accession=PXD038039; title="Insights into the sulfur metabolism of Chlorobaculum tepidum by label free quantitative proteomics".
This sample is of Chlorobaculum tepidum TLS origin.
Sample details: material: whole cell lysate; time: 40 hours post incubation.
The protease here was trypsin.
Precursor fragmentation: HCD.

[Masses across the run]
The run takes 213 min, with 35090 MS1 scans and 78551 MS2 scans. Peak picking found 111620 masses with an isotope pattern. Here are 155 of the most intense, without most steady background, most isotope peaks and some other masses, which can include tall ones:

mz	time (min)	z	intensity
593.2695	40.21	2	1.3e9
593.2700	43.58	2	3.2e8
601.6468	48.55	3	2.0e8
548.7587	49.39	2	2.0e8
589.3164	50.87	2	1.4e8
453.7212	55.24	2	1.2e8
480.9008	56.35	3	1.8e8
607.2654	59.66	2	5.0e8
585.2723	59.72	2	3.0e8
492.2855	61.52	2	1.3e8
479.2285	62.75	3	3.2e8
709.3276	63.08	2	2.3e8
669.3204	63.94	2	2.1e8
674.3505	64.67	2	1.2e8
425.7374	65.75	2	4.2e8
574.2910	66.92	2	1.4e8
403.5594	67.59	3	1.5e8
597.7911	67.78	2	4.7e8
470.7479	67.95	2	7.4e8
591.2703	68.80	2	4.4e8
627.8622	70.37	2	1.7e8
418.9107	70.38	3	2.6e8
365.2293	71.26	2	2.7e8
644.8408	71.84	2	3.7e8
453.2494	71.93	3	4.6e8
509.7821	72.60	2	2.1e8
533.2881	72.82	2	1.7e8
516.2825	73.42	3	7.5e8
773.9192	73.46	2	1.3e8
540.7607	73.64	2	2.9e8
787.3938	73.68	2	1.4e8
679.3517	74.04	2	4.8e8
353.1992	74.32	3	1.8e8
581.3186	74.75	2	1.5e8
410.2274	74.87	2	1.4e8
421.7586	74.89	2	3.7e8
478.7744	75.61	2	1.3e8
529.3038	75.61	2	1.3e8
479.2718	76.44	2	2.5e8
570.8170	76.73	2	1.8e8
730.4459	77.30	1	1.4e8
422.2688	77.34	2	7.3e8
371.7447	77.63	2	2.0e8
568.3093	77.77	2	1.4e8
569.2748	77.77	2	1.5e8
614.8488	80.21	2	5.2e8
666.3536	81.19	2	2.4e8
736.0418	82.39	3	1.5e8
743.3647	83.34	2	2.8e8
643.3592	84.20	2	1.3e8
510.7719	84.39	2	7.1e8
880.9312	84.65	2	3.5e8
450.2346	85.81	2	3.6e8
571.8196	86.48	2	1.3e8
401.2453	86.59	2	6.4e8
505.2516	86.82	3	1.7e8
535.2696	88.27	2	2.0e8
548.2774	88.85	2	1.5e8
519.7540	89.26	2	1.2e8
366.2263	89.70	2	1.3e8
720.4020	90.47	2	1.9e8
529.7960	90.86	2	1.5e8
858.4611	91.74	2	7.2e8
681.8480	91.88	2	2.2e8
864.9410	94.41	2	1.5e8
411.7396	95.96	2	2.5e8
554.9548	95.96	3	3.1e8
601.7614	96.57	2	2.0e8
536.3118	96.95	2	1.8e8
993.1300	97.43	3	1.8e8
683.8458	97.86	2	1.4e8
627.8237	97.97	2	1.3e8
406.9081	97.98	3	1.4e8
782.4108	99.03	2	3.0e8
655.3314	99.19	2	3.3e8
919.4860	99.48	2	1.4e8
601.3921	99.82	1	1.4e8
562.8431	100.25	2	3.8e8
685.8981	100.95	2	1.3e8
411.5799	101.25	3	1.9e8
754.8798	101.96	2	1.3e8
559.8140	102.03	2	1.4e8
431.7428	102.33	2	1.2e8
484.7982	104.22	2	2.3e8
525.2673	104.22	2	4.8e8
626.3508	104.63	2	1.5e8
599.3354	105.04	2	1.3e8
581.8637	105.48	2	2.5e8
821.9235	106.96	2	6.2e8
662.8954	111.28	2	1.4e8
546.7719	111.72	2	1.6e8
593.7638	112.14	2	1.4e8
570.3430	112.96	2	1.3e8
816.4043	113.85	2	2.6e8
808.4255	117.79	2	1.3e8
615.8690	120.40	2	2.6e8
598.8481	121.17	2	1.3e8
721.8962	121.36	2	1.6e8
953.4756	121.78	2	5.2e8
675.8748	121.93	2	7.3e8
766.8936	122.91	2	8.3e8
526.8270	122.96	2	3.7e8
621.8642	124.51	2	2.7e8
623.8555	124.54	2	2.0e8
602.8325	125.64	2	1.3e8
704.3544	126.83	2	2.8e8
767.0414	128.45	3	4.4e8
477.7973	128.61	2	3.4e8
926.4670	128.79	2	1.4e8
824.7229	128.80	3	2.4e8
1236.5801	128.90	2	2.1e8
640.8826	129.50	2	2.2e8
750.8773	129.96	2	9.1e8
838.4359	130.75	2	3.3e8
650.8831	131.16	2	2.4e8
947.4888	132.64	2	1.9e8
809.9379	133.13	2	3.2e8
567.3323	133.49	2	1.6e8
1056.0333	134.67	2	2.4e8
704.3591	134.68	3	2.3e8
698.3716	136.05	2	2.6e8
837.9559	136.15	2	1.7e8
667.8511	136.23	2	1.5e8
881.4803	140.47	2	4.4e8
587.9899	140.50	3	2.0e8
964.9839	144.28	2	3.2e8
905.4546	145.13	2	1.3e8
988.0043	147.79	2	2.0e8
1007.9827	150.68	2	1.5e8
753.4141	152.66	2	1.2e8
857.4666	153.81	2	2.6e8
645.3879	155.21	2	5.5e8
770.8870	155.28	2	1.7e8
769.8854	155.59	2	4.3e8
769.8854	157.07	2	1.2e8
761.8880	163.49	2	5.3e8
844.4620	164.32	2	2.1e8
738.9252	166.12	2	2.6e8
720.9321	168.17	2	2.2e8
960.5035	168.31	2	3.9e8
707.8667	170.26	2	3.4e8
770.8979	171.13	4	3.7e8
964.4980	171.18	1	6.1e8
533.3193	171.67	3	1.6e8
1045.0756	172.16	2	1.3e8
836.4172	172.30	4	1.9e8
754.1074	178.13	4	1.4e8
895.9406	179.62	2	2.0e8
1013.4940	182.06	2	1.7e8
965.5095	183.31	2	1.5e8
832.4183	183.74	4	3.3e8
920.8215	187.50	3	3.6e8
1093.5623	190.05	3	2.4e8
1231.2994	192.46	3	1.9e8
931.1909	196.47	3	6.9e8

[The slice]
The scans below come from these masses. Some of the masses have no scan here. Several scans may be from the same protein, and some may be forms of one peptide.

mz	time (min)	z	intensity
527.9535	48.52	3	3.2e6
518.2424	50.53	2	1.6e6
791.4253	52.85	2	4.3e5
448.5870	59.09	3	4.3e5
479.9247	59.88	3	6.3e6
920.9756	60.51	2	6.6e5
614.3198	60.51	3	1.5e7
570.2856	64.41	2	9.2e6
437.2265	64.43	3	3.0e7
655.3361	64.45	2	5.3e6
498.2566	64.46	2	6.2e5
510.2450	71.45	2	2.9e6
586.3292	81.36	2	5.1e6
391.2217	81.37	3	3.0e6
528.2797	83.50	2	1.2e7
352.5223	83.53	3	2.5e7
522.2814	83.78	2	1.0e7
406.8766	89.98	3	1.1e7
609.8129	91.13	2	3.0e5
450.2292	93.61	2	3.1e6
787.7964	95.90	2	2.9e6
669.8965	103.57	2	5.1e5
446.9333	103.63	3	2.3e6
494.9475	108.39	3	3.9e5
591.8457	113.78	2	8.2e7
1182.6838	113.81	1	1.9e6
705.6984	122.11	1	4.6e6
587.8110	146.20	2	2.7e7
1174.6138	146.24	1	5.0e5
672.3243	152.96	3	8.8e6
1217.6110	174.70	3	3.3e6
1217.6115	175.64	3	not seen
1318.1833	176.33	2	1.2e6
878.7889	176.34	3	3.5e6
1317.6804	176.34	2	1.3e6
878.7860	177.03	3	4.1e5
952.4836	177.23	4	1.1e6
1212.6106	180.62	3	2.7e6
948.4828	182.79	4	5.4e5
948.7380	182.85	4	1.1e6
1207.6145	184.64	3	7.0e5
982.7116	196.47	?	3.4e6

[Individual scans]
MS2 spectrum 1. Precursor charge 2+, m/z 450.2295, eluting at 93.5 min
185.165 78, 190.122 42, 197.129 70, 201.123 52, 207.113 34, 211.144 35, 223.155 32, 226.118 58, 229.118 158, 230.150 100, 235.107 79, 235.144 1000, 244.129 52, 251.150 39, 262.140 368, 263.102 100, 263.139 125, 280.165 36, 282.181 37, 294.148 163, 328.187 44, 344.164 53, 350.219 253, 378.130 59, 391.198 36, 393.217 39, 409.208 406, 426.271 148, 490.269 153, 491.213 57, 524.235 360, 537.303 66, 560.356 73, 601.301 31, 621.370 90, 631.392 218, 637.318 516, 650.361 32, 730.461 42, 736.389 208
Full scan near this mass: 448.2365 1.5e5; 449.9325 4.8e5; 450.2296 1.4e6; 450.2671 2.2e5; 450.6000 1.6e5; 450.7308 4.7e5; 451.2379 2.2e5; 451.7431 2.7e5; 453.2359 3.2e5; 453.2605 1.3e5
Candidate sequences:
  YVIDFDK (99%)
Protein: P840 reaction center 17 kDa protein (pscD, Q8KEP5)
Annotation:
- 201.123: int ID-CO
- 229.118: int ID
- 235.107: int DF-CO
- 235.144: a2
- 244.129: y2-H2O
- 262.140: y2
- 263.102: int DF
- 263.139: b2
- 328.187: int VID
- 378.130: int DFD
- 391.198: y3-H2O
- 409.208: y3
- 491.213: int IDFD
- 524.235: y4
- 637.318: y5
- 736.389: y6
Likely co-fragmented peptide: VLHPLAVQPVM[+15.9949]K, 3+, precursor 449.93. Ions: y2 294.148, b3 350.219, y3 393.217, y4 490.269, b5 560.356, b6 631.392, b7 730.461

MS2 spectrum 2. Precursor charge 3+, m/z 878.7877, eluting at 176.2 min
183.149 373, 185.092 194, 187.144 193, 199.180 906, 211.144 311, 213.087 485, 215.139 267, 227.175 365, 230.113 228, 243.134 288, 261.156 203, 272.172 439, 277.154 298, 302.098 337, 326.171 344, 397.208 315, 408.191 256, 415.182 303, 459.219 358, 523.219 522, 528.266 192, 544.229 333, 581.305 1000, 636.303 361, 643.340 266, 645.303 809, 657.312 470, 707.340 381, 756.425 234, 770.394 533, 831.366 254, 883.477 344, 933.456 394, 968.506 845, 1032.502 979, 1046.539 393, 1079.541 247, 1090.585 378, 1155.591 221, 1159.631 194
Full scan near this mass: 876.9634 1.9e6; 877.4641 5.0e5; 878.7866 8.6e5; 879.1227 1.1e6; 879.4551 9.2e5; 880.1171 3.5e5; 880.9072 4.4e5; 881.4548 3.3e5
Candidate sequences:
  LIDGEIEIYILTTQPDIAIDM[+15.9949]NK (98%)
Protein: P840 reaction center 17 kDa protein (pscD, Q8KEP5)
Annotation:
- 199.180: a2
- 227.175: b2
- 261.156: y2
- 302.098: int DGE
- 326.171: int PDI
- 397.208: int PDIA
- 408.191: y3
- 415.182: int IDGE
- 459.219: y8-H2O 2+
- 523.219: y4
- 528.266: b5
- 636.303: y5
- 643.340: y6-CH4SO
- 707.340: y6
- 756.425: y7-CH4SO
- 770.394: b7
- 883.477: b8
- 968.506: y9-CH4SO
- 1032.502: y9
- 1046.539: b9
- 1159.631: b10

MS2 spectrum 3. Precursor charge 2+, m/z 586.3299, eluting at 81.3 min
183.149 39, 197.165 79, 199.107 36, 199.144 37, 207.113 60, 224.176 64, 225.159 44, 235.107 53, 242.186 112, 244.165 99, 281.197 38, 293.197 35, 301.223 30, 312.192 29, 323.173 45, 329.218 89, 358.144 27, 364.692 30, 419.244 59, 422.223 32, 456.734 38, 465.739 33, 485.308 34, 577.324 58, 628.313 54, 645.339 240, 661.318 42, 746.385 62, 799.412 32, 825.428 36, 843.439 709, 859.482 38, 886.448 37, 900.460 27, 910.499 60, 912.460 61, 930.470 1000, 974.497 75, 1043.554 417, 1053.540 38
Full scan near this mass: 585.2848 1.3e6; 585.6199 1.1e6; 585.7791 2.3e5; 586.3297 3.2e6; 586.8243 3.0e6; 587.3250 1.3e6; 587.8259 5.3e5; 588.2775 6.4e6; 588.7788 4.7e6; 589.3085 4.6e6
Candidate sequences:
  KLSPTPEMIR (99%)
Protein: P840 reaction center 17 kDa protein (pscD, Q8KEP5)
Annotation:
- 199.107: int PT
- 224.176: b2-H2O
- 225.159: b2-NH3
- 242.186: b2
- 301.223: a3
- 312.192: b3-NH3
- 323.173: y5 2+
- 329.218: b3
- 358.144: int PEM
- 364.692: y6-H2O 2+
- 419.244: y3
- 422.223: y7 2+
- 456.734: y8-H2O 2+
- 465.739: y8 2+
- 577.324: precursor-H2O 2+
- 628.313: y5-NH3
- 645.339: y5
- 746.385: y6
- 825.428: y7-H2O
- 843.439: y7
- 912.460: y8-H2O
- 930.470: y8
- 1043.554: y9

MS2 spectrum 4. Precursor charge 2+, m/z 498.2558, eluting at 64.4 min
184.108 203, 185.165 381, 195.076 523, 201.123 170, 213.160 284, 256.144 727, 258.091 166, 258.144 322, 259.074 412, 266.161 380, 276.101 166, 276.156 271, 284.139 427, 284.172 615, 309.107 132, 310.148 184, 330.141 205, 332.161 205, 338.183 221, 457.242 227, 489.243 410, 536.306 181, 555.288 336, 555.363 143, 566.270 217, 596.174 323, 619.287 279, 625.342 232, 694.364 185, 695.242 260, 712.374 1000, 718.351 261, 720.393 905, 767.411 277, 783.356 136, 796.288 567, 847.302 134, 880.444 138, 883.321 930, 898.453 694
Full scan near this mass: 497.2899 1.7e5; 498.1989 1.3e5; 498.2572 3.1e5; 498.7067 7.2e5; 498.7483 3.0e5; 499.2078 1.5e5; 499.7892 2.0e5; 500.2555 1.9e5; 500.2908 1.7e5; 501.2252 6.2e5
Candidate sequences:
  PWSGNAVHK (99%)
Protein: P840 reaction center 17 kDa protein (pscD, Q8KEP5)
Annotation:
- 256.144: a2
- 266.161: y2-H2O
- 284.139: b2
- 284.172: y2
- 330.141: int SGNA
- 625.342: y6
- 694.364: y7-H2O
- 712.374: y7
- 880.444: y8-H2O
- 898.453: y8

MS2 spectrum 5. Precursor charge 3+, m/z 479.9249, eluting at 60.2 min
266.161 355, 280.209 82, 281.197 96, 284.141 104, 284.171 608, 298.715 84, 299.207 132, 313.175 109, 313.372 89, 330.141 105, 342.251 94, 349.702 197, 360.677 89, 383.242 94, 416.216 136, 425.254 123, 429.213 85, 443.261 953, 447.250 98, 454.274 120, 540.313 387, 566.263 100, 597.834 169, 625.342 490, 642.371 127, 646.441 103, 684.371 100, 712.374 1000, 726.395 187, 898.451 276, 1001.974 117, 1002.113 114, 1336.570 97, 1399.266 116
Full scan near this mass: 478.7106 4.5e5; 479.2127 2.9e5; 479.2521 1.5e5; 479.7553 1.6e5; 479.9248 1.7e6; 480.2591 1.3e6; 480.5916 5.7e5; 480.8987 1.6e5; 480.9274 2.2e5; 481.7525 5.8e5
Against scan 4, this peptide measures about 442.26 Da heavier. Recurring here: scan 4's y2, y6, y7 and y8. Moved by the same mass: that scan's b2 to 726.395 (b7 here).
Candidate sequences:
  KAVSGPWSGNAVHK (99%)
Protein: P840 reaction center 17 kDa protein (pscD, Q8KEP5)
Annotation:
- 266.161: y2-H2O
- 281.197: b3-H2O
- 284.141: int PW
- 284.171: y2
- 299.207: b3
- 313.175: y6 2+
- 330.141: int SGNA
- 383.242: y3
- 425.254: b5-H2O
- 443.261: b5
- 454.274: y4
- 540.313: b6
- 625.342: y6
- 712.374: y7
- 726.395: b7
- 898.451: y8

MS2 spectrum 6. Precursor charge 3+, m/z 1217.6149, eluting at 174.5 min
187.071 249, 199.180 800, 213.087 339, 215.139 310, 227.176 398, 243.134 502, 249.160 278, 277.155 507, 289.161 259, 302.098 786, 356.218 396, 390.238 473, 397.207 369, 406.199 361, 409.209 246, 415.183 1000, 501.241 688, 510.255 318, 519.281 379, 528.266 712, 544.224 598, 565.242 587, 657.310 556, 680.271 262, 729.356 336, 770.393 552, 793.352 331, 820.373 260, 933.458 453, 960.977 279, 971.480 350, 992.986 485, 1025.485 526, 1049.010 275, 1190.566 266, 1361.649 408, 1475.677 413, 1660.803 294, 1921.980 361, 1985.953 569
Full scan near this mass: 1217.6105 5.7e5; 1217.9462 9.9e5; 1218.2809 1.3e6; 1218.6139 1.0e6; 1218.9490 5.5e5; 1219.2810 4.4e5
Against scan 2, the neutral mass is about 1016.48 Da heavier. The peaks in common include that scan's b2, b5 and b7.
Candidate sequences:
  LIDGEIEIYILTTQPDIAIDM[+15.9949]NKEIIDM[+15.9949]ENR (60%)
  another sequence or form (40%)
Protein: P840 reaction center 17 kDa protein (pscD, Q8KEP5), if the peptide is right
Annotation:
- 199.180: a2
- 227.176: b2
- 289.161: y2
- 302.098: int DGE
- 356.218: int IEI
- 390.238: int IYI
- 397.207: int PDIA
- 406.199: int EIY
- 415.183: int IDGE
- 501.241: y4-CH4SO
- 510.255: b5-H2O
- 519.281: int IEIY
- 528.266: b5
- 565.242: y4
- 680.271: y5
- 729.356: y6-CH4SO
- 770.393: b7
- 793.352: y6
- 971.480: y8-CH4SO
- 1475.677: y12-CH4SO

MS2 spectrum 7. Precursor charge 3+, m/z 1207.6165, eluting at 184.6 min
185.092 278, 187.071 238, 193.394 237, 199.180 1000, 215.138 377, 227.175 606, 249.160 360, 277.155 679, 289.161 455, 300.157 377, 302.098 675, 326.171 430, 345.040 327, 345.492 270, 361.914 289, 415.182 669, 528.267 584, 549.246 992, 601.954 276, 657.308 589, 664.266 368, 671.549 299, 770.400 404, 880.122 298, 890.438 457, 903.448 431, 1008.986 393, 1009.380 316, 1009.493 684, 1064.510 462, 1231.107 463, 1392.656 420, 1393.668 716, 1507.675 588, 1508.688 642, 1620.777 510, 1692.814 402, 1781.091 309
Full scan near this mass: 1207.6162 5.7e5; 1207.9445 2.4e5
Candidate sequences:
  LIDGEIEIYILTTQPDIAIDMNKEIIDMENR as its M+2 isotope (85%)
  another sequence or form (15%)
Protein: P840 reaction center 17 kDa protein (pscD, Q8KEP5)
Annotation:
- 187.071: int GE
- 199.180: a2
- 215.138: int LT
- 227.175: b2
- 249.160: int IY-CO
- 277.155: int IY
- 289.161: y2
- 300.157: int GEI
- 302.098: int DGE
- 326.171: int PDI
- 415.182: int IDGE
- 528.267: b5
- 549.246: y4
- 664.266: y5
- 770.400: b7
- 890.438: y7
- 1008.986: y17 2+
- 1009.493: y17 2+ 13C
- 1064.510: y18-NH3 2+
- 1392.656: y11
- 1393.668: y11 13C
- 1507.675: y12
- 1508.688: y12 13C
- 1620.777: y13

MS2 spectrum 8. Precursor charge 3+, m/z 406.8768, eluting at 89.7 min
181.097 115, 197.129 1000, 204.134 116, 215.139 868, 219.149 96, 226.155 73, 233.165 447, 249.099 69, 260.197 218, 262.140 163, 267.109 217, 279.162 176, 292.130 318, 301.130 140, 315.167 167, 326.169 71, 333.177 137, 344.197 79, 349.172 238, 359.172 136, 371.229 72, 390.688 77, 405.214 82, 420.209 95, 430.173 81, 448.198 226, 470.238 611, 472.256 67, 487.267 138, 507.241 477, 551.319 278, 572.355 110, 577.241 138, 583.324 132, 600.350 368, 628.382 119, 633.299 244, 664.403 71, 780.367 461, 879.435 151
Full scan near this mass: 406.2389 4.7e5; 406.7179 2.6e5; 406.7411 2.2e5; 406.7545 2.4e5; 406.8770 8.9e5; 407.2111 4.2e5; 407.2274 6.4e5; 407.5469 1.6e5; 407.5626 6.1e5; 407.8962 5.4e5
Candidate sequences:
  EIPVFYHEGK (99%)
Protein: P840 reaction center 17 kDa protein (pscD, Q8KEP5)
Annotation:
- 204.134: y2
- 215.139: a2
- 315.167: y3-H2O
- 326.169: y8 3+
- 333.177: y3
- 344.197: int PVF
- 390.688: y6 2+
- 430.173: int YHE
- 448.198: int FYH
- 470.238: y4
- 577.241: int FYHE
- 633.299: y5
- 780.367: y6
- 879.435: y7
Likely co-fragmented peptide: KPFNLISASDK, 3+, precursor 407.23. Ions: b2 226.155, y2 262.140, y3 349.172, y4 420.209, b4 487.267, y5 507.241, b5 600.350

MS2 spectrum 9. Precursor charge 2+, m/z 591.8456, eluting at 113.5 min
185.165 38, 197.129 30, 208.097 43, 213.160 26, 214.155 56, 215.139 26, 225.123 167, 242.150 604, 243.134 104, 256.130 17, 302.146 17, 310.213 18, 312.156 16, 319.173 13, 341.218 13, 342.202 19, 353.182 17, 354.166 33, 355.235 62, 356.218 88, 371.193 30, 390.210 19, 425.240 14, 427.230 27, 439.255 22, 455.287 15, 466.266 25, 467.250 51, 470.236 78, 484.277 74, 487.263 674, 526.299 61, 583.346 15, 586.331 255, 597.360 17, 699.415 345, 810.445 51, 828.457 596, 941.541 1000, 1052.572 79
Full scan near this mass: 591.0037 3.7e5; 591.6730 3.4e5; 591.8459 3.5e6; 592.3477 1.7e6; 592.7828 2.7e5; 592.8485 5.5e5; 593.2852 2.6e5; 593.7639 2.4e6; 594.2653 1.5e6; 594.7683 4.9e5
Candidate sequences:
  LQIELVPASGR (99%)
Protein: P840 reaction center 17 kDa protein (pscD, Q8KEP5)
Annotation:
- 185.165: int LV-CO
- 197.129: int VP
- 213.160: int LV
- 214.155: a2
- 215.139: int IE-CO
- 225.123: b2-NH3
- 242.150: b2
- 243.134: int IE
- 256.130: int PAS
- 302.146: y3-NH3
- 310.213: int LVP
- 319.173: y3
- 342.202: int ELV
- 353.182: int QIE-H2O
- 355.235: b3
- 356.218: int IEL
- 371.193: int QIE
- 390.210: y4
- 439.255: int ELVP
- 455.287: int IELV
- 466.266: b4-H2O
- 467.250: b4-NH3
- 470.236: y5-NH3
- 484.277: b4
- 487.263: y5
- 526.299: y10-H2O 2+
- 586.331: y6
- 597.360: b5
- 699.415: y7
- 810.445: y8-H2O
- 828.457: y8
- 941.541: y9
- 1052.572: y10-NH3

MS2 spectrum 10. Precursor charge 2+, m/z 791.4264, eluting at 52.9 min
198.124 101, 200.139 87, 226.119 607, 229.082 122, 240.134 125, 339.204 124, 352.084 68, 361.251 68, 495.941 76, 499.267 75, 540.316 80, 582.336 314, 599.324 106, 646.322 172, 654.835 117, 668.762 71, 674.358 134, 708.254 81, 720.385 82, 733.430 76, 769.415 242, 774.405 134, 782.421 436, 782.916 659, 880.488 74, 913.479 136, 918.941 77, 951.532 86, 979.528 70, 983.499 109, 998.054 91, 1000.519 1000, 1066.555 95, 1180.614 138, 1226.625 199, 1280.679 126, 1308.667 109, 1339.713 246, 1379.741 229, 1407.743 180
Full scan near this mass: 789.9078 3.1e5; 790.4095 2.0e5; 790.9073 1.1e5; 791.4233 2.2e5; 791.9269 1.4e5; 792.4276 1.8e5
Candidate sequences:
  PQLSRPQTASNQVR (99%)
Protein: P840 reaction center 17 kDa protein (pscD, Q8KEP5)
Annotation:
- 198.124: a2
- 226.119: b2
- 339.204: b3
- 499.267: y4-NH3
- 582.336: b5
- 646.322: b12-NH3 2+
- 654.835: b12 2+
- 674.358: y6
- 782.421: precursor-H2O 2+
- 782.916: precursor-NH3 2+
- 951.532: a9
- 979.528: b9
- 983.499: y9-NH3
- 1000.519: y9
- 1066.555: b10
- 1180.614: b11
- 1226.625: y11-NH3
- 1280.679: a12
- 1308.667: b12
- 1339.713: y12-NH3
- 1379.741: a13
- 1407.743: b13

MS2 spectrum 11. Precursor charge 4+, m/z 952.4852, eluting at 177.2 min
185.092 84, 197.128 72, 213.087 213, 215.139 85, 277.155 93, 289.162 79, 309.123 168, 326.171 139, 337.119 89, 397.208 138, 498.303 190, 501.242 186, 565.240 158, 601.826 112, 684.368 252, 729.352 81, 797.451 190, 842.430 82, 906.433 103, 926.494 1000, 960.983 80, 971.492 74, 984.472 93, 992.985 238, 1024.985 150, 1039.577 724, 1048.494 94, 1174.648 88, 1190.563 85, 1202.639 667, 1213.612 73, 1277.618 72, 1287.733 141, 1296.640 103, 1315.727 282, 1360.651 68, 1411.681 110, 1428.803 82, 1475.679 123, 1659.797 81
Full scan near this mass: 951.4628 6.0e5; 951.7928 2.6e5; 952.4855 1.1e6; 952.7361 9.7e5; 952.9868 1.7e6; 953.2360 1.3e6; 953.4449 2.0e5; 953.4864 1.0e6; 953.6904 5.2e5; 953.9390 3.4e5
Candidate sequences:
  RLIDGEIEIYILTTQPDIAIDM[+15.9949]NKEIIDM[+15.9949]ENR (90%)
Protein: P840 reaction center 17 kDa protein (pscD, Q8KEP5)
Annotation:
- 185.092: int PD-CO
- 197.128: int LT-H2O
- 213.087: int PD
- 215.139: int LT
- 277.155: int IY
- 289.162: y2
- 326.171: int PDI
- 397.208: int PDIA
- 498.303: b4
- 501.242: y4-CH4SO
- 565.240: y4
- 601.826: b10 2+
- 684.368: b6
- 729.352: y6-CH4SO
- 797.451: b7
- 906.433: y7
- 926.494: b8
- 992.985: y17-CH4SO 2+
- 1024.985: y17 2+
- 1039.577: b9
- 1174.648: a10
- 1202.639: b10
- 1213.612: y10-CH4SO
- 1277.618: y10
- 1287.733: a11
- 1315.727: b11
- 1360.651: y11-CH4SO
- 1428.803: b12
- 1475.679: y12-CH4SO
- 1659.797: y14-CH4SO

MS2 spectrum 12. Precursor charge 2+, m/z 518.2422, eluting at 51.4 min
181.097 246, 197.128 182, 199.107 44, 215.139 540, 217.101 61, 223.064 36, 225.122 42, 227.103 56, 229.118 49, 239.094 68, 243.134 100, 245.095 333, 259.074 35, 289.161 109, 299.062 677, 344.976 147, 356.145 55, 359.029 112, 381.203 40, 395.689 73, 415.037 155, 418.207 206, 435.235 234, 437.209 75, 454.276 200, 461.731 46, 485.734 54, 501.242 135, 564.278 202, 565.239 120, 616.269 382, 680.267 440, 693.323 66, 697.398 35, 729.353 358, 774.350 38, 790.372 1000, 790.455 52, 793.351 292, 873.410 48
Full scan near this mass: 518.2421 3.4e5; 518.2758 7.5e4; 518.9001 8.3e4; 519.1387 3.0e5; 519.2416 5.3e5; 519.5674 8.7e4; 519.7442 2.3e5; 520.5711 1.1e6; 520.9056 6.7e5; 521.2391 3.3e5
Candidate sequences:
  EIIDM[+15.9949]ENR (99%)
Protein: P840 reaction center 17 kDa protein (pscD, Q8KEP5)
Annotation:
- 215.139: a2
- 225.122: b2-H2O
- 243.134: b2
- 289.161: y2
- 418.207: y3
- 501.242: y4-CH4SO
- 565.239: y4
- 616.269: y5-CH4SO
- 680.267: y5
- 729.353: y6-CH4SO
- 793.351: y6

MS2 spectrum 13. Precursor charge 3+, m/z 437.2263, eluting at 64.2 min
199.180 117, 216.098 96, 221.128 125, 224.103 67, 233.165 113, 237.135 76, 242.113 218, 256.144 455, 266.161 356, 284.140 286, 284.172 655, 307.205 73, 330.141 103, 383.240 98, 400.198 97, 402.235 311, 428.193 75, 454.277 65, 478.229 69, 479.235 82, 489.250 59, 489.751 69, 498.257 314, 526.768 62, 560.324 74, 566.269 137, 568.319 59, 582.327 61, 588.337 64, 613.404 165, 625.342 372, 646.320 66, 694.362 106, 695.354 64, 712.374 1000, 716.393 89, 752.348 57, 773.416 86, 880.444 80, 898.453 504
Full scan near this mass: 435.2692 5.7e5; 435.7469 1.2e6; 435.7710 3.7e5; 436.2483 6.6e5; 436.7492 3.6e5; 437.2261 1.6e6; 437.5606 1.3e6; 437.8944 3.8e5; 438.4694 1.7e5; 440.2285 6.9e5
Against scan 5, this peptide measures about 128.10 Da lighter. The peaks in common include that scan's y2, y3, y4, y6, y7 and y8.
Candidate sequences:
  AVSGPWSGNAVHK (99%)
Protein: P840 reaction center 17 kDa protein (pscD, Q8KEP5)
Annotation:
- 224.103: int SGP-H2O
- 237.135: int VH
- 242.113: int SGP
- 256.144: int PW-CO
- 266.161: y2-H2O
- 284.140: int PW
- 284.172: y2
- 330.141: int SGNA
- 383.240: y3
- 428.193: int SGPW
- 454.277: y4
- 489.250: y9-H2O 2+
- 489.751: y9-H2O 2+ 13C
- 498.257: y9 2+
- 526.768: y10 2+
- 568.319: y5
- 625.342: y6
- 694.362: y7-H2O
- 695.354: y7-NH3
- 712.374: y7
- 880.444: y8-H2O
- 898.453: y8

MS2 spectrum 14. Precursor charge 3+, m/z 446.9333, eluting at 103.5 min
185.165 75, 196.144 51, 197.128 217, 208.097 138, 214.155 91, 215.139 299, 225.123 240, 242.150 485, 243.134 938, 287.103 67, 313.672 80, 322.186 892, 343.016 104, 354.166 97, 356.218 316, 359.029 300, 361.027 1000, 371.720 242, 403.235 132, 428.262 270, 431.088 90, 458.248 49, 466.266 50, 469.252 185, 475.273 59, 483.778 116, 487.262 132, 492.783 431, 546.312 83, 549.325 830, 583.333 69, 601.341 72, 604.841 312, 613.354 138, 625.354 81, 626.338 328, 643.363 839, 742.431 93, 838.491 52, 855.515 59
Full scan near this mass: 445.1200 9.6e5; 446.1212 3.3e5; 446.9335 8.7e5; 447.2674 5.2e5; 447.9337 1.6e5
Against scan 9, this peptide measures about 156.10 Da heavier. Shared peaks include scan 9's b2. Moved by the same mass: that scan's y3 to 475.273 (y4 here), y4 to 546.312 (y5 here), y5 to 643.363 (y6 here), y6 to 742.431 (y7 here), y7 to 855.515 (y8 here).
Candidate sequences:
  LQIELVPASGRR (99%)
Protein: P840 reaction center 17 kDa protein (pscD, Q8KEP5)
Annotation:
- 197.128: int VP
- 214.155: a2
- 215.139: int IE-CO
- 225.123: b2-NH3
- 242.150: b2
- 243.134: int IE
- 313.672: y6-NH3 2+
- 322.186: y6 2+
- 356.218: int IEL
- 371.720: y7 2+
- 428.262: y8 2+
- 458.248: y4-NH3
- 466.266: b4-H2O
- 469.252: int PASGR
- 475.273: y4
- 483.778: y9-H2O 2+
- 492.783: y9 2+
- 546.312: y5
- 549.325: y10 2+
- 604.841: y11-NH3 2+
- 613.354: y11 2+
- 625.354: y6-H2O
- 626.338: y6-NH3
- 643.363: y6
- 742.431: y7
- 838.491: y8-NH3
- 855.515: y8

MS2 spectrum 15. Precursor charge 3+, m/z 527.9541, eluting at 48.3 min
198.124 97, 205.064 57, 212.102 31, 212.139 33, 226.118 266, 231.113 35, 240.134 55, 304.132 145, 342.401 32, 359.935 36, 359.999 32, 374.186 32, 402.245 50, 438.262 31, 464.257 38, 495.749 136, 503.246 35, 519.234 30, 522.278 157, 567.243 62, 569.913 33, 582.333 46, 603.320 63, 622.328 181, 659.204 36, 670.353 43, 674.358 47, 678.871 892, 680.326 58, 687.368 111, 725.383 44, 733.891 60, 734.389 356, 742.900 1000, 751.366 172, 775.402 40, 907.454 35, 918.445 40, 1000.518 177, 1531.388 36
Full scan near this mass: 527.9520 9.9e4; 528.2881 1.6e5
Same neutral mass as scan 10, in a different charge state, but 5 min earlier. The peaks in common include scan 10's b2, b5, y6 and y9.
Candidate sequences:
  PQLSRPQTASNQVR (99%)
Protein: P840 reaction center 17 kDa protein (pscD, Q8KEP5)
Annotation:
- 198.124: a2
- 226.118: b2
- 402.245: y3
- 522.278: precursor-NH3 3+
- 582.333: b5
- 603.320: y5
- 622.328: y11 2+
- 670.353: y12-NH3 2+
- 674.358: y6
- 678.871: y12 2+
- 733.891: y13-H2O 2+
- 734.389: y13-NH3 2+
- 742.900: y13 2+
- 775.402: y7
- 1000.518: y9

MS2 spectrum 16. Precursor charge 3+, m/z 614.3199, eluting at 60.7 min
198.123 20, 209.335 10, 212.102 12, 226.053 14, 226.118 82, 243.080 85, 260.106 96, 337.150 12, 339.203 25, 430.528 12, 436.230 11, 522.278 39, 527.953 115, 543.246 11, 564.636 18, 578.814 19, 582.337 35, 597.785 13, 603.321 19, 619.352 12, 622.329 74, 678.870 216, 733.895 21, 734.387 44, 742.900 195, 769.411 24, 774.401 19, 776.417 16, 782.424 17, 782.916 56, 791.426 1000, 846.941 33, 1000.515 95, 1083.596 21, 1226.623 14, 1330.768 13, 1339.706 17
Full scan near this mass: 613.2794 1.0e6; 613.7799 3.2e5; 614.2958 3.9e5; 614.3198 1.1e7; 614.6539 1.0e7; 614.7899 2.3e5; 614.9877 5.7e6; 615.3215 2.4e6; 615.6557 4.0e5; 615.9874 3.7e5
Compared with scan 15, this peptide measures about 259.10 Da heavier. The peaks in common include that scan's y5, y9, y11 2+, y12 2+ and y13 2+.
Candidate sequences:
  MQPQLSRPQTASNQVR (90%)
Protein: P840 reaction center 17 kDa protein (pscD, Q8KEP5)
Annotation:
- 198.123: int QP-CO
- 226.118: int QP
- 243.080: b2-NH3
- 260.106: b2
- 339.203: int PQL
- 527.953: y14 3+
- 578.814: y10 2+
- 582.337: int PQLSR
- 603.321: y5
- 622.329: y11 2+
- 678.870: y12 2+
- 733.895: y13-H2O 2+
- 734.387: y13-NH3 2+
- 742.900: y13 2+
- 782.424: y14-H2O 2+
- 782.916: y14-NH3 2+
- 791.426: y14 2+
- 846.941: y15-NH3 2+
- 1000.515: y9
- 1226.623: y11-NH3
- 1339.706: y12-NH3

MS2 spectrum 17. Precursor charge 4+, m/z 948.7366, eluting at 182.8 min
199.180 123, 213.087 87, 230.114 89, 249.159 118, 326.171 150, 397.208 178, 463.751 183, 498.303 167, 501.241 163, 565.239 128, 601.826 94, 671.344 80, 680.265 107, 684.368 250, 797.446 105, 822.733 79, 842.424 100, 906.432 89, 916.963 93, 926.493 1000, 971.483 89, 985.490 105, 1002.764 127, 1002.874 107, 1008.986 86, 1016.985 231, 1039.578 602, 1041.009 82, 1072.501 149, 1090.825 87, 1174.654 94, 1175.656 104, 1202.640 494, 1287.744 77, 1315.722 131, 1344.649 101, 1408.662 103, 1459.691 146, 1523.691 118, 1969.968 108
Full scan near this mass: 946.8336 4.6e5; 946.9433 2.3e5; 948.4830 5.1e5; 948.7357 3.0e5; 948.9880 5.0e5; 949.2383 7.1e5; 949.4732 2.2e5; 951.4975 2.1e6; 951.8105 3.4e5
Candidate sequences:
  RLIDGEIEIYILTTQPDIAIDMNKEIIDM[+15.9949]ENR as its M+1 isotope (90%)
Protein: P840 reaction center 17 kDa protein (pscD, Q8KEP5)
Annotation:
- 213.087: int PD
- 230.114: int TQ
- 326.171: int PDI
- 397.208: int PDIA
- 463.751: b8 2+
- 498.303: b4
- 501.241: y4-CH4SO
- 565.239: y4
- 601.826: b10 2+
- 680.265: y5
- 684.368: b6
- 797.446: b7
- 906.432: y7
- 926.493: b8
- 971.483: y8-CH4SO
- 1016.985: y17 2+
- 1039.578: b9
- 1072.501: y18-NH3 2+
- 1202.640: b10
- 1315.722: b11
- 1344.649: y11-CH4SO
- 1408.662: y11
- 1459.691: y12-CH4SO
- 1523.691: y12

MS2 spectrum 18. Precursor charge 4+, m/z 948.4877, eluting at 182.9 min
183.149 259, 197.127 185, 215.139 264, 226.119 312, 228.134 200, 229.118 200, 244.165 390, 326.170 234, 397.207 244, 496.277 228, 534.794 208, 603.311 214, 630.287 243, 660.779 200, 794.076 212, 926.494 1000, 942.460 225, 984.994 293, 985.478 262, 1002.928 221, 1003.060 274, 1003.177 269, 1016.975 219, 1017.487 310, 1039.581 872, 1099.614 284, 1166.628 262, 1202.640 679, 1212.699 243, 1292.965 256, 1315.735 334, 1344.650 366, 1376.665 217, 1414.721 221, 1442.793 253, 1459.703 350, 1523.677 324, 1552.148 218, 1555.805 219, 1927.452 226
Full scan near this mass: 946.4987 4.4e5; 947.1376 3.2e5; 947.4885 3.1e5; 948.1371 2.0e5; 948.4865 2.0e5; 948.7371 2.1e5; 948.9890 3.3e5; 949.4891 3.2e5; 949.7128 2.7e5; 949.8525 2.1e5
Candidate sequences:
  RLIDGEIEIYILTTQPDIAIDMNKEIIDM[+15.9949]ENR (40%)
  RLIDGEIEIYILTTQPDIAIDM[+15.9949]NKEIIDMENR (15%)
  another sequence or form (45%)
Positional isomers that this scan does not fully resolve.
Protein: P840 reaction center 17 kDa protein (pscD, Q8KEP5), if the peptide is right
Annotation for the first candidate:
- 326.170: int PDI
- 397.207: int PDIA
- 926.494: b8
- 1016.975: y17 2+
- 1039.581: b9
- 1202.640: b10
- 1315.735: b11
- 1344.650: y11-CH4SO
- 1376.665: y23 2+
- 1523.677: y12

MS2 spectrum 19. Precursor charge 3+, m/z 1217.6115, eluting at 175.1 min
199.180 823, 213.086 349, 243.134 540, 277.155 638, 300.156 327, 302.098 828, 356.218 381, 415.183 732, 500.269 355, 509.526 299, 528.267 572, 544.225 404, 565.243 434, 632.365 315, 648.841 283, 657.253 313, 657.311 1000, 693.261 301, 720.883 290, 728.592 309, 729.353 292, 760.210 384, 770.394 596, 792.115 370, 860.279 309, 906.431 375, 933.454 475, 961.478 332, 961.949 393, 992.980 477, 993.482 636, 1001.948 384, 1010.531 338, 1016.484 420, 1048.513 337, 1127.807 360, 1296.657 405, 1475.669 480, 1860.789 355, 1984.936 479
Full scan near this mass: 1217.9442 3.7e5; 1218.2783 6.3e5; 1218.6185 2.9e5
Compared with scan 11, this peptide measures about 156.10 Da lighter. Shared peaks include scan 11's y4 and y7. Shifted by that mass: that scan's b6 to 528.267 (b5 here), b8 to 770.394 (b7 here).
Candidate sequences:
  LIDGEIEIYILTTQPDIAIDM[+15.9949]NKEIIDM[+15.9949]ENR (60%)
  another sequence or form (40%)
Protein: P840 reaction center 17 kDa protein (pscD, Q8KEP5), if the peptide is right
Annotation:
- 199.180: a2
- 500.269: a5
- 528.267: b5
- 565.243: y4
- 729.353: y6-CH4SO
- 770.394: b7
- 906.431: y7
- 1016.484: y17-NH3 2+

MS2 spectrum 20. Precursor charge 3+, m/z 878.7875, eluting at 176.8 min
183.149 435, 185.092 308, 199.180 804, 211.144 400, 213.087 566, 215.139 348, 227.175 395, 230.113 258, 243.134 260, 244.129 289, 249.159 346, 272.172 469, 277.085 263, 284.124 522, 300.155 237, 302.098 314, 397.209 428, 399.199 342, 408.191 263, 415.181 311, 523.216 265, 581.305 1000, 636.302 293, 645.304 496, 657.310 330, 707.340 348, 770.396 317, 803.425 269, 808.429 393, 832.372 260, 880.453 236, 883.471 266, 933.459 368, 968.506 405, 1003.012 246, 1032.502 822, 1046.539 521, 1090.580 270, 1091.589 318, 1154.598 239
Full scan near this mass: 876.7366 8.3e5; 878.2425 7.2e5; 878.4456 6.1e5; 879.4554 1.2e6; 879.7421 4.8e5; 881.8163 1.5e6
The same precursor as scan 2. The peaks in common include scan 2's b7, b8, b9, y3, y4, y5, y6 and y9.
Candidate sequences:
  LIDGEIEIYILTTQPDIAIDM[+15.9949]NK (90%)
Protein: P840 reaction center 17 kDa protein (pscD, Q8KEP5)
Annotation:
- 199.180: a2
- 227.175: b2
- 244.129: y2-NH3
- 300.155: int GEI
- 302.098: int DGE
- 397.209: int PDIA
- 408.191: y3
- 415.181: int IDGE
- 523.216: y4
- 636.302: y5
- 707.340: y6
- 770.396: b7
- 883.471: b8
- 968.506: y9-CH4SO
- 1032.502: y9
- 1046.539: b9

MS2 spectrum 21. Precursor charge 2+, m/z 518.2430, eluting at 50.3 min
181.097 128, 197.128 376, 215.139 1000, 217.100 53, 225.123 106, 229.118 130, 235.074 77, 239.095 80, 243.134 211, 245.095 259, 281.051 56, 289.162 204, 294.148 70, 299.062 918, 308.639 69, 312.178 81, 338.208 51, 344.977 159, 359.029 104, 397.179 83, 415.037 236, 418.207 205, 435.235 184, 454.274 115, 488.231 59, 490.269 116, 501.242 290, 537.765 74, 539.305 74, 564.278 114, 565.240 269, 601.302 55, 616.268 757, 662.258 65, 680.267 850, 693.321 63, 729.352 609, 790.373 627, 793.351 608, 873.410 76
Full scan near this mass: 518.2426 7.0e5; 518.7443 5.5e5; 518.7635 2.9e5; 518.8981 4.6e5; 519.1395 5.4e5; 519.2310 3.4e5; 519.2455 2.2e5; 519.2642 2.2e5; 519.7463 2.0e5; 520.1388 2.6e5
Same precursor as scan 12. Recurring here: scan 12's b2, y2, y3, y4, y5 and y6.
Candidate sequences:
  EIIDM[+15.9949]ENR (99%)
Protein: P840 reaction center 17 kDa protein (pscD, Q8KEP5)
Annotation:
- 215.139: a2
- 225.123: b2-H2O
- 243.134: b2
- 289.162: y2
- 338.208: b3-H2O
- 397.179: y6 2+
- 418.207: y3
- 501.242: y4-CH4SO
- 565.240: y4
- 616.268: y5-CH4SO
- 662.258: y5-H2O
- 680.267: y5
- 729.352: y6-CH4SO
- 793.351: y6

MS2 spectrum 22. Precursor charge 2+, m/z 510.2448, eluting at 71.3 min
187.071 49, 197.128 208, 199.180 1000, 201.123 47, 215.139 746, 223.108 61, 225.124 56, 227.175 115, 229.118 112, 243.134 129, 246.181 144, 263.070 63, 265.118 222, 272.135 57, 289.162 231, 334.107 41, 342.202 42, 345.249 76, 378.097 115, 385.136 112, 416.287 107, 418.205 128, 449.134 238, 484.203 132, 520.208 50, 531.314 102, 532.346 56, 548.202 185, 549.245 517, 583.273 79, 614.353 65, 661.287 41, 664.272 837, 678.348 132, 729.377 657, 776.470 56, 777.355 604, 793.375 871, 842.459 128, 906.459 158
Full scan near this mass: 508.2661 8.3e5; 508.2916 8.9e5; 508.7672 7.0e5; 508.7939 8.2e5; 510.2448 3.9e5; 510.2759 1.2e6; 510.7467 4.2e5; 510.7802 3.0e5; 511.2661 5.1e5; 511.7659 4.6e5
Relative to scan 12, the neutral mass is about 15.99 Da lighter. Recurring here: scan 12's b2, y2 and y3. Moved by the same mass: that scan's y4 to 549.245, y5 to 664.272, y6 to 777.355.
Candidate sequences:
  EIIDMENR (99%)
Protein: P840 reaction center 17 kDa protein (pscD, Q8KEP5)
Annotation:
- 215.139: a2
- 225.124: b2-H2O
- 243.134: b2
- 272.135: y2-NH3
- 289.162: y2
- 342.202: int IID
- 418.205: y3
- 549.245: y4
- 664.272: y5
- 777.355: y6

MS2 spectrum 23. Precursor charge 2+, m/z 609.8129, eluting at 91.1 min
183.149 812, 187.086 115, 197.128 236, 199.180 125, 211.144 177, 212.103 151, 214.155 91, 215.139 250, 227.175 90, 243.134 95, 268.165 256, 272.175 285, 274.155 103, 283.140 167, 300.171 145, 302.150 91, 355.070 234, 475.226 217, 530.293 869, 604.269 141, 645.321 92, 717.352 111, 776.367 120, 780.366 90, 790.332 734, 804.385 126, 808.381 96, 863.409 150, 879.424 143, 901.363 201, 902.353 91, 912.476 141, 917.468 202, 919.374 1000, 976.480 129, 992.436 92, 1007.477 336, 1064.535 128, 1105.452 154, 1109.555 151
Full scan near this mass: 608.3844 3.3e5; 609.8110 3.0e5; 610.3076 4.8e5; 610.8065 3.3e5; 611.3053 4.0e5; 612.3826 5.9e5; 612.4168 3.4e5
Candidate sequences:
  EIPVFYHEGK (90%)
Protein: P840 reaction center 17 kDa protein (pscD, Q8KEP5)
Annotation:
- 215.139: a2
- 243.134: b2
- 780.366: y6
- 879.424: y7
- 976.480: y8

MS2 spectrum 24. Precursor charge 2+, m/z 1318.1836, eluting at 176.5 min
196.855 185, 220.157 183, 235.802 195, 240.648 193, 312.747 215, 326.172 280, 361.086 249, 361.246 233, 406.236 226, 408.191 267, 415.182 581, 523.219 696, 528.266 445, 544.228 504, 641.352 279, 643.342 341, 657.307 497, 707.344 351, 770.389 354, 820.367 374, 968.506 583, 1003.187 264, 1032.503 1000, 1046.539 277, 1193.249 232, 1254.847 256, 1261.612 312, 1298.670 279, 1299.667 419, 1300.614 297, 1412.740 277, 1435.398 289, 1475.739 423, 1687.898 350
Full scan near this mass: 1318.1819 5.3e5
Candidate sequences:
  LIDGEIEIYILTTQPDIAIDM[+15.9949]NK as its M+1 isotope (90%)
Protein: P840 reaction center 17 kDa protein (pscD, Q8KEP5)
Annotation:
- 326.172: int PDI
- 408.191: y3
- 415.182: int IDGE
- 523.219: y4
- 528.266: b5
- 641.352: b6
- 643.342: y6-CH4SO
- 707.344: y6
- 770.389: b7
- 968.506: y9-CH4SO
- 1032.503: y9
- 1046.539: b9
- 1261.612: y11
- 1475.739: y13
- 1687.898: y15-CH4SO

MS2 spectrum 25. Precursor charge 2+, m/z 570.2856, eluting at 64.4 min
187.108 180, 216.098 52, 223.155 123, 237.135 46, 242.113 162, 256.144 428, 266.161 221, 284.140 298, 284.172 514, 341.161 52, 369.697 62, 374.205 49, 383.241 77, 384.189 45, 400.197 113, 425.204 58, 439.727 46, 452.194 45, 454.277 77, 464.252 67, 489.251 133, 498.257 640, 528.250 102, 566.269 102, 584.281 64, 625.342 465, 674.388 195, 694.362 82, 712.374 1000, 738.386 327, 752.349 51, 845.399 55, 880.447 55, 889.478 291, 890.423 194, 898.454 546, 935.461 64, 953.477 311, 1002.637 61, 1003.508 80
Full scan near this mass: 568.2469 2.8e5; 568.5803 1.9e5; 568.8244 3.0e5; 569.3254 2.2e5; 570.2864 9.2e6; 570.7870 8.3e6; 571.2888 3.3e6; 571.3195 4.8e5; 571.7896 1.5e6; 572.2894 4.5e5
Relative to scan 4, this peptide measures about 144.06 Da heavier. The peaks in common include that scan's y2, y6, y7 and y8.
Candidate sequences:
  SGPWSGNAVHK (99%)
Protein: P840 reaction center 17 kDa protein (pscD, Q8KEP5)
Annotation:
- 237.135: int VH
- 242.113: b3
- 256.144: int PW-CO
- 266.161: y2-H2O
- 284.140: int PW
- 284.172: y2
- 341.161: int GPW
- 383.241: y3
- 454.277: y4
- 489.251: y9-H2O 2+
- 498.257: y9 2+
- 625.342: y6
- 694.362: y7-H2O
- 712.374: y7
- 880.447: y8-H2O
- 898.454: y8

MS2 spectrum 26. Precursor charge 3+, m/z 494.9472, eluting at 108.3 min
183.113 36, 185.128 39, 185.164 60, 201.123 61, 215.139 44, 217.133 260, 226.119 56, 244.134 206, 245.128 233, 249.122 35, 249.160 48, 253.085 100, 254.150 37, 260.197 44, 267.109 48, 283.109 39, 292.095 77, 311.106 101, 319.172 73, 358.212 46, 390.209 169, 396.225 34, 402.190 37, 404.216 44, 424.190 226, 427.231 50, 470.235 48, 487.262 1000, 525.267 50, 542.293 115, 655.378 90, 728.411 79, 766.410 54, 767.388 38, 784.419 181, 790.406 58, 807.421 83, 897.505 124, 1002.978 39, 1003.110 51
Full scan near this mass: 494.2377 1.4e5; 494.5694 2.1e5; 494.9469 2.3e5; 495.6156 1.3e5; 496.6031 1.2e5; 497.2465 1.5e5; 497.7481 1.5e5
Compared with scan 9, the neutral mass is about 300.14 Da heavier. Shared peaks include that scan's y3, y4 and y5. Shifted by that mass: scan 9's b2 to 542.293 (b5 here), b3 to 655.378 (b6 here), b4 to 784.419 (b7 here), b5 to 897.505 (b8 here).
Candidate sequences:
  DGKLQIELVPASGR (99%)
Protein: P840 reaction center 17 kDa protein (pscD, Q8KEP5)
Annotation:
- 244.134: y5 2+
- 319.172: y3
- 390.209: y4
- 396.225: b4-H2O
- 470.235: y5-NH3
- 487.262: y5
- 525.267: b5-NH3
- 542.293: b5
- 655.378: b6
- 766.410: b7-H2O
- 767.388: b7-NH3
- 784.419: b7
- 897.505: b8

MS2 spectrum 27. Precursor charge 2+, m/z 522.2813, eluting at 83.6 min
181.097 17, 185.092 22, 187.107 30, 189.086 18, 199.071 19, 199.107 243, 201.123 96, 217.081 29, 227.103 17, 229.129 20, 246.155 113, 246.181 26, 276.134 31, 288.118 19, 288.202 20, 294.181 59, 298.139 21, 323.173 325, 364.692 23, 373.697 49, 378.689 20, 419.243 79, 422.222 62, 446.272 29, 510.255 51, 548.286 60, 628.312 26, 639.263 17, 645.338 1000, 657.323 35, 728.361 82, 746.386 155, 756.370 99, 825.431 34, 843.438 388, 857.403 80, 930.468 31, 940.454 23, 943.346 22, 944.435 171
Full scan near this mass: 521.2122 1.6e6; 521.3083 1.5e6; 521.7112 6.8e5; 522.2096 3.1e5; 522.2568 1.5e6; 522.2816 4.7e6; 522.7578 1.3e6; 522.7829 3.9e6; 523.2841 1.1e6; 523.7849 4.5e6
Against scan 3, the neutral mass is about 128.10 Da lighter. Recurring here: scan 3's y3, y5, y5 2+, y6, y7, y7 2+ and y8. Shifted by that mass: that scan's b3 to 201.123 (b2 here).
Candidate sequences:
  LSPTPEMIR (99%)
Protein: P840 reaction center 17 kDa protein (pscD, Q8KEP5)
Annotation:
- 181.097: int PT-H2O
- 185.092: int SP
- 199.107: int PT
- 201.123: b2
- 227.103: int PE
- 288.202: y2
- 323.173: y5 2+
- 364.692: y6-H2O 2+
- 373.697: y6 2+
- 419.243: y3
- 422.222: y7 2+
- 548.286: y4
- 628.312: y5-NH3
- 645.338: y5
- 746.386: y6
- 825.431: y7-H2O
- 843.438: y7
- 930.468: y8

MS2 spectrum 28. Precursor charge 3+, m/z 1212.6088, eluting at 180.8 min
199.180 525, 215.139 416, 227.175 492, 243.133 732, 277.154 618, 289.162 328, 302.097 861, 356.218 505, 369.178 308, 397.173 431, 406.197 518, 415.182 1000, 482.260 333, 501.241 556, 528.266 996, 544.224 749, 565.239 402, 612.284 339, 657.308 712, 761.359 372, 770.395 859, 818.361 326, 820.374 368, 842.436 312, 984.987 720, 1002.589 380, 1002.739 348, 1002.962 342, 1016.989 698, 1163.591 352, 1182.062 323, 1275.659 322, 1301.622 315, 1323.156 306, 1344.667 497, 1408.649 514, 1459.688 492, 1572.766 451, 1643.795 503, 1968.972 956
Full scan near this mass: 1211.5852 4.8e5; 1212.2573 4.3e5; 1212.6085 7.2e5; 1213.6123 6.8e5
Candidate sequences:
  LIDGEIEIYILTTQPDIAIDMNKEIIDM[+15.9949]ENR as its M+1 isotope (85%)
  another sequence or form (15%)
Protein: P840 reaction center 17 kDa protein (pscD, Q8KEP5)
Annotation:
- 199.180: a2
- 227.175: b2
- 289.162: y2
- 302.097: int DGE
- 356.218: int IEI
- 397.173: y6 2+
- 406.197: int EIY
- 415.182: int IDGE
- 501.241: y4-CH4SO
- 528.266: b5
- 565.239: y4
- 770.395: b7
- 842.436: y7-CH4SO
- 984.987: y17-CH4SO 2+
- 1016.989: y17 2+
- 1182.062: y20 2+
- 1408.649: y11
- 1459.688: y12-CH4SO
- 1572.766: y13-CH4SO
- 1643.795: y14-CH4SO
- 1968.972: y17-CH4SO

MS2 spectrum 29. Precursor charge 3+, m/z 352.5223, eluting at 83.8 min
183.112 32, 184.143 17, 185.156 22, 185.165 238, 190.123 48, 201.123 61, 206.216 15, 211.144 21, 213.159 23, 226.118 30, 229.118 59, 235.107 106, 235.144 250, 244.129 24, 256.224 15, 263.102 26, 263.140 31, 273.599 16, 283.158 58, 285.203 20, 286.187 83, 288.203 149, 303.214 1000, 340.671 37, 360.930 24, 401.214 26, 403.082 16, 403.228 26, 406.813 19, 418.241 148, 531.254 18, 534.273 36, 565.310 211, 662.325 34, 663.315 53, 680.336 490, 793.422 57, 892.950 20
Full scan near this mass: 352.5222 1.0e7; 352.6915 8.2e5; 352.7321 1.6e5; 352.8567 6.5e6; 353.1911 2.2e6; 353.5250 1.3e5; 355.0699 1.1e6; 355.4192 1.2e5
Against scan 1, this peptide measures about 156.10 Da heavier. The peaks in common include scan 1's b2. Shifted by that mass: that scan's y2 to 418.241 (y3 here), y3 to 565.310 (y4 here), y4 to 680.336 (y5 here), y5 to 793.422 (y6 here).
Candidate sequences:
  YVIDFDKR (99%)
Protein: P840 reaction center 17 kDa protein (pscD, Q8KEP5)
Annotation:
- 185.165: int VI-CO
- 201.123: int ID-CO
- 213.159: int VI
- 229.118: int ID
- 235.107: int DF-CO
- 235.144: a2
- 244.129: int DK
- 263.102: int DF
- 263.140: b2
- 283.158: y4 2+
- 285.203: y2-H2O
- 286.187: y2-NH3
- 303.214: y2
- 340.671: y5 2+
- 401.214: y3-NH3
- 418.241: y3
- 565.310: y4
- 662.325: y5-H2O
- 663.315: y5-NH3
- 680.336: y5
- 793.422: y6

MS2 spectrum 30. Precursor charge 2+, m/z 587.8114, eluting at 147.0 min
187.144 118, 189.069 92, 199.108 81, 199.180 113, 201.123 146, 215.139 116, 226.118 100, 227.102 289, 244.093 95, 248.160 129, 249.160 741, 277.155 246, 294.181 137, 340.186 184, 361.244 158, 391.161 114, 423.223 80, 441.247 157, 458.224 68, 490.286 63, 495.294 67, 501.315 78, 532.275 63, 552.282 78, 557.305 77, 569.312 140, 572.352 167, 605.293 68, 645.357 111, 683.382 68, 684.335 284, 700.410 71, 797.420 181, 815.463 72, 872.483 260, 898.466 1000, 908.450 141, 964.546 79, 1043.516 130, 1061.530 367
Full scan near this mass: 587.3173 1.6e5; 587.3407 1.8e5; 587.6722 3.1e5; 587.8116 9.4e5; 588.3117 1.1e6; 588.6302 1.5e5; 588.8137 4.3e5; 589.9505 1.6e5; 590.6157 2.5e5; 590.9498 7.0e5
Candidate sequences:
  IYTLDQFFK (99%)
Protein: P840 reaction center 17 kDa protein (pscD, Q8KEP5)
Annotation:
- 187.144: int TL-CO
- 215.139: int TL
- 244.093: int DQ
- 249.160: a2
- 277.155: b2
- 294.181: y2
- 391.161: int DQF
- 441.247: y3
- 458.224: int TLDQ
- 552.282: y4-NH3
- 569.312: y4
- 684.335: y5
- 797.420: y6
- 898.466: y7
- 1043.516: y8-H2O
- 1061.530: y8

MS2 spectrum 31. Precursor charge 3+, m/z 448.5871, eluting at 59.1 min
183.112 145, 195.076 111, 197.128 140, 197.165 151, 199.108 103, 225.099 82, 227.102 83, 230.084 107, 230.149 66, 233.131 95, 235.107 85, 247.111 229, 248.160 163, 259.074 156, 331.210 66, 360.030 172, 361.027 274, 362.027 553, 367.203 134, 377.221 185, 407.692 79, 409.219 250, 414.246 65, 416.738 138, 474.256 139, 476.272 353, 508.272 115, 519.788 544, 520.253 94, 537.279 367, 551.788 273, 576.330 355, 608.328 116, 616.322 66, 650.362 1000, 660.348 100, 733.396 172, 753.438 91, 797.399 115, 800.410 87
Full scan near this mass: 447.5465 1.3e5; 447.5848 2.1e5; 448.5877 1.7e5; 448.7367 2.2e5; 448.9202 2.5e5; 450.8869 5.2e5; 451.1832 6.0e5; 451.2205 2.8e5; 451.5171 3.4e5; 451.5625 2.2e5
Compared with scan 3, this peptide measures about 172.09 Da heavier. Shifted by that mass, divided by the ion's charge: scan 3's y5 2+ to 409.219 (y6 2+ here), y7 2+ to 508.272 (y8 2+ here), y8 2+ to 551.788 (y9 2+ here).
Candidate sequences:
  KLSPTPEM[+15.9949]IRR (90%)
Protein: P840 reaction center 17 kDa protein (pscD, Q8KEP5)
Annotation:
- 377.221: y6-CH4SO 2+
- 409.219: y6 2+
- 476.272: y8-CH4SO 2+
- 508.272: y8 2+
- 519.788: y9-CH4SO 2+
- 551.788: y9 2+
- 576.330: y10-CH4SO 2+
- 608.328: y10 2+
- 753.438: y6-CH4SO
- 800.410: y6-NH3

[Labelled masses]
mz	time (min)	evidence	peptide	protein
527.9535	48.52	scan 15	PQLSRPQTASNQVR	pscD
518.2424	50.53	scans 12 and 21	EIIDM[+15.9949]ENR	pscD
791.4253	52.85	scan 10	PQLSRPQTASNQVR	pscD
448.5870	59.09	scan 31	KLSPTPEM[+15.9949]IRR	pscD
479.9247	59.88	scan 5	KAVSGPWSGNAVHK	pscD
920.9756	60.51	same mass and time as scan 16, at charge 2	MQPQLSRPQTASNQVR	pscD
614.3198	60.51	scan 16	MQPQLSRPQTASNQVR	pscD
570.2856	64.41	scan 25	SGPWSGNAVHK	pscD
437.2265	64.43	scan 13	AVSGPWSGNAVHK	pscD
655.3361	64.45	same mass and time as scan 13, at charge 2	AVSGPWSGNAVHK	pscD
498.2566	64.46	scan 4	PWSGNAVHK	pscD
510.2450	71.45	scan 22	EIIDMENR	pscD
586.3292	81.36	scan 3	KLSPTPEMIR	pscD
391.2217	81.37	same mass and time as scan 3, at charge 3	KLSPTPEMIR	pscD
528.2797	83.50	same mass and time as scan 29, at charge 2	YVIDFDKR	pscD
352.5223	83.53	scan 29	YVIDFDKR	pscD
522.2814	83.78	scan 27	LSPTPEMIR	pscD
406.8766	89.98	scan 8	EIPVFYHEGK	pscD
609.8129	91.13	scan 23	EIPVFYHEGK	pscD
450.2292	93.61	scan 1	YVIDFDK	pscD
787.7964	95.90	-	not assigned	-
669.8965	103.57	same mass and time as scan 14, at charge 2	LQIELVPASGRR	pscD
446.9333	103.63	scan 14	LQIELVPASGRR	pscD
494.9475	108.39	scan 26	DGKLQIELVPASGR	pscD
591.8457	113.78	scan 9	LQIELVPASGR	pscD
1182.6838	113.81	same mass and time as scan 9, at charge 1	LQIELVPASGR	pscD
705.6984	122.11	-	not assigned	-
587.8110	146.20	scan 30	IYTLDQFFK	pscD
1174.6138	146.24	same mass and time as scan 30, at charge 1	IYTLDQFFK	pscD
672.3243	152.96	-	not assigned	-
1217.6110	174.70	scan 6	LIDGEIEIYILTTQPDIAIDM[+15.9949]NKEIIDM[+15.9949]ENR (uncertain)	pscD, if the peptide is right
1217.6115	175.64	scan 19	LIDGEIEIYILTTQPDIAIDM[+15.9949]NKEIIDM[+15.9949]ENR (uncertain)	pscD, if the peptide is right
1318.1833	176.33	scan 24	LIDGEIEIYILTTQPDIAIDM[+15.9949]NK as its M+1 isotope	pscD
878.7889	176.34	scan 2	LIDGEIEIYILTTQPDIAIDM[+15.9949]NK	pscD
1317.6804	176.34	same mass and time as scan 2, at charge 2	LIDGEIEIYILTTQPDIAIDM[+15.9949]NK	pscD
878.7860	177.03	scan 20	LIDGEIEIYILTTQPDIAIDM[+15.9949]NK	pscD
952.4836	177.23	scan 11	RLIDGEIEIYILTTQPDIAIDM[+15.9949]NKEIIDM[+15.9949]ENR	pscD
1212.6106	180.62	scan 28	LIDGEIEIYILTTQPDIAIDMNKEIIDM[+15.9949]ENR as its M+1 isotope	pscD
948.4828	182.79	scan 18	RLIDGEIEIYILTTQPDIAIDMNKEIIDM[+15.9949]ENR (only a guess)	pscD, if the peptide is right
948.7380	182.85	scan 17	RLIDGEIEIYILTTQPDIAIDMNKEIIDM[+15.9949]ENR as its M+1 isotope	pscD
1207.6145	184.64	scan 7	LIDGEIEIYILTTQPDIAIDMNKEIIDMENR as its M+2 isotope	pscD
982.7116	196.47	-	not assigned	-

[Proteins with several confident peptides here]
- Scans 1, 2, 3, 4, 5, 7, 8, 9, 10, 11, 12, 13, 14, 15, 16, 17, 20, 21, 22, 23, 24, 25, 26, 27, 28, 29, 30 and 31: 20 peptides of P840 reaction center 17 kDa protein (pscD, Q8KEP5). These scans cover residues 1-30, 44-108, 116-125 and 135-143 of its 143 residues. Scans 6, 18 and 19 may belong here too.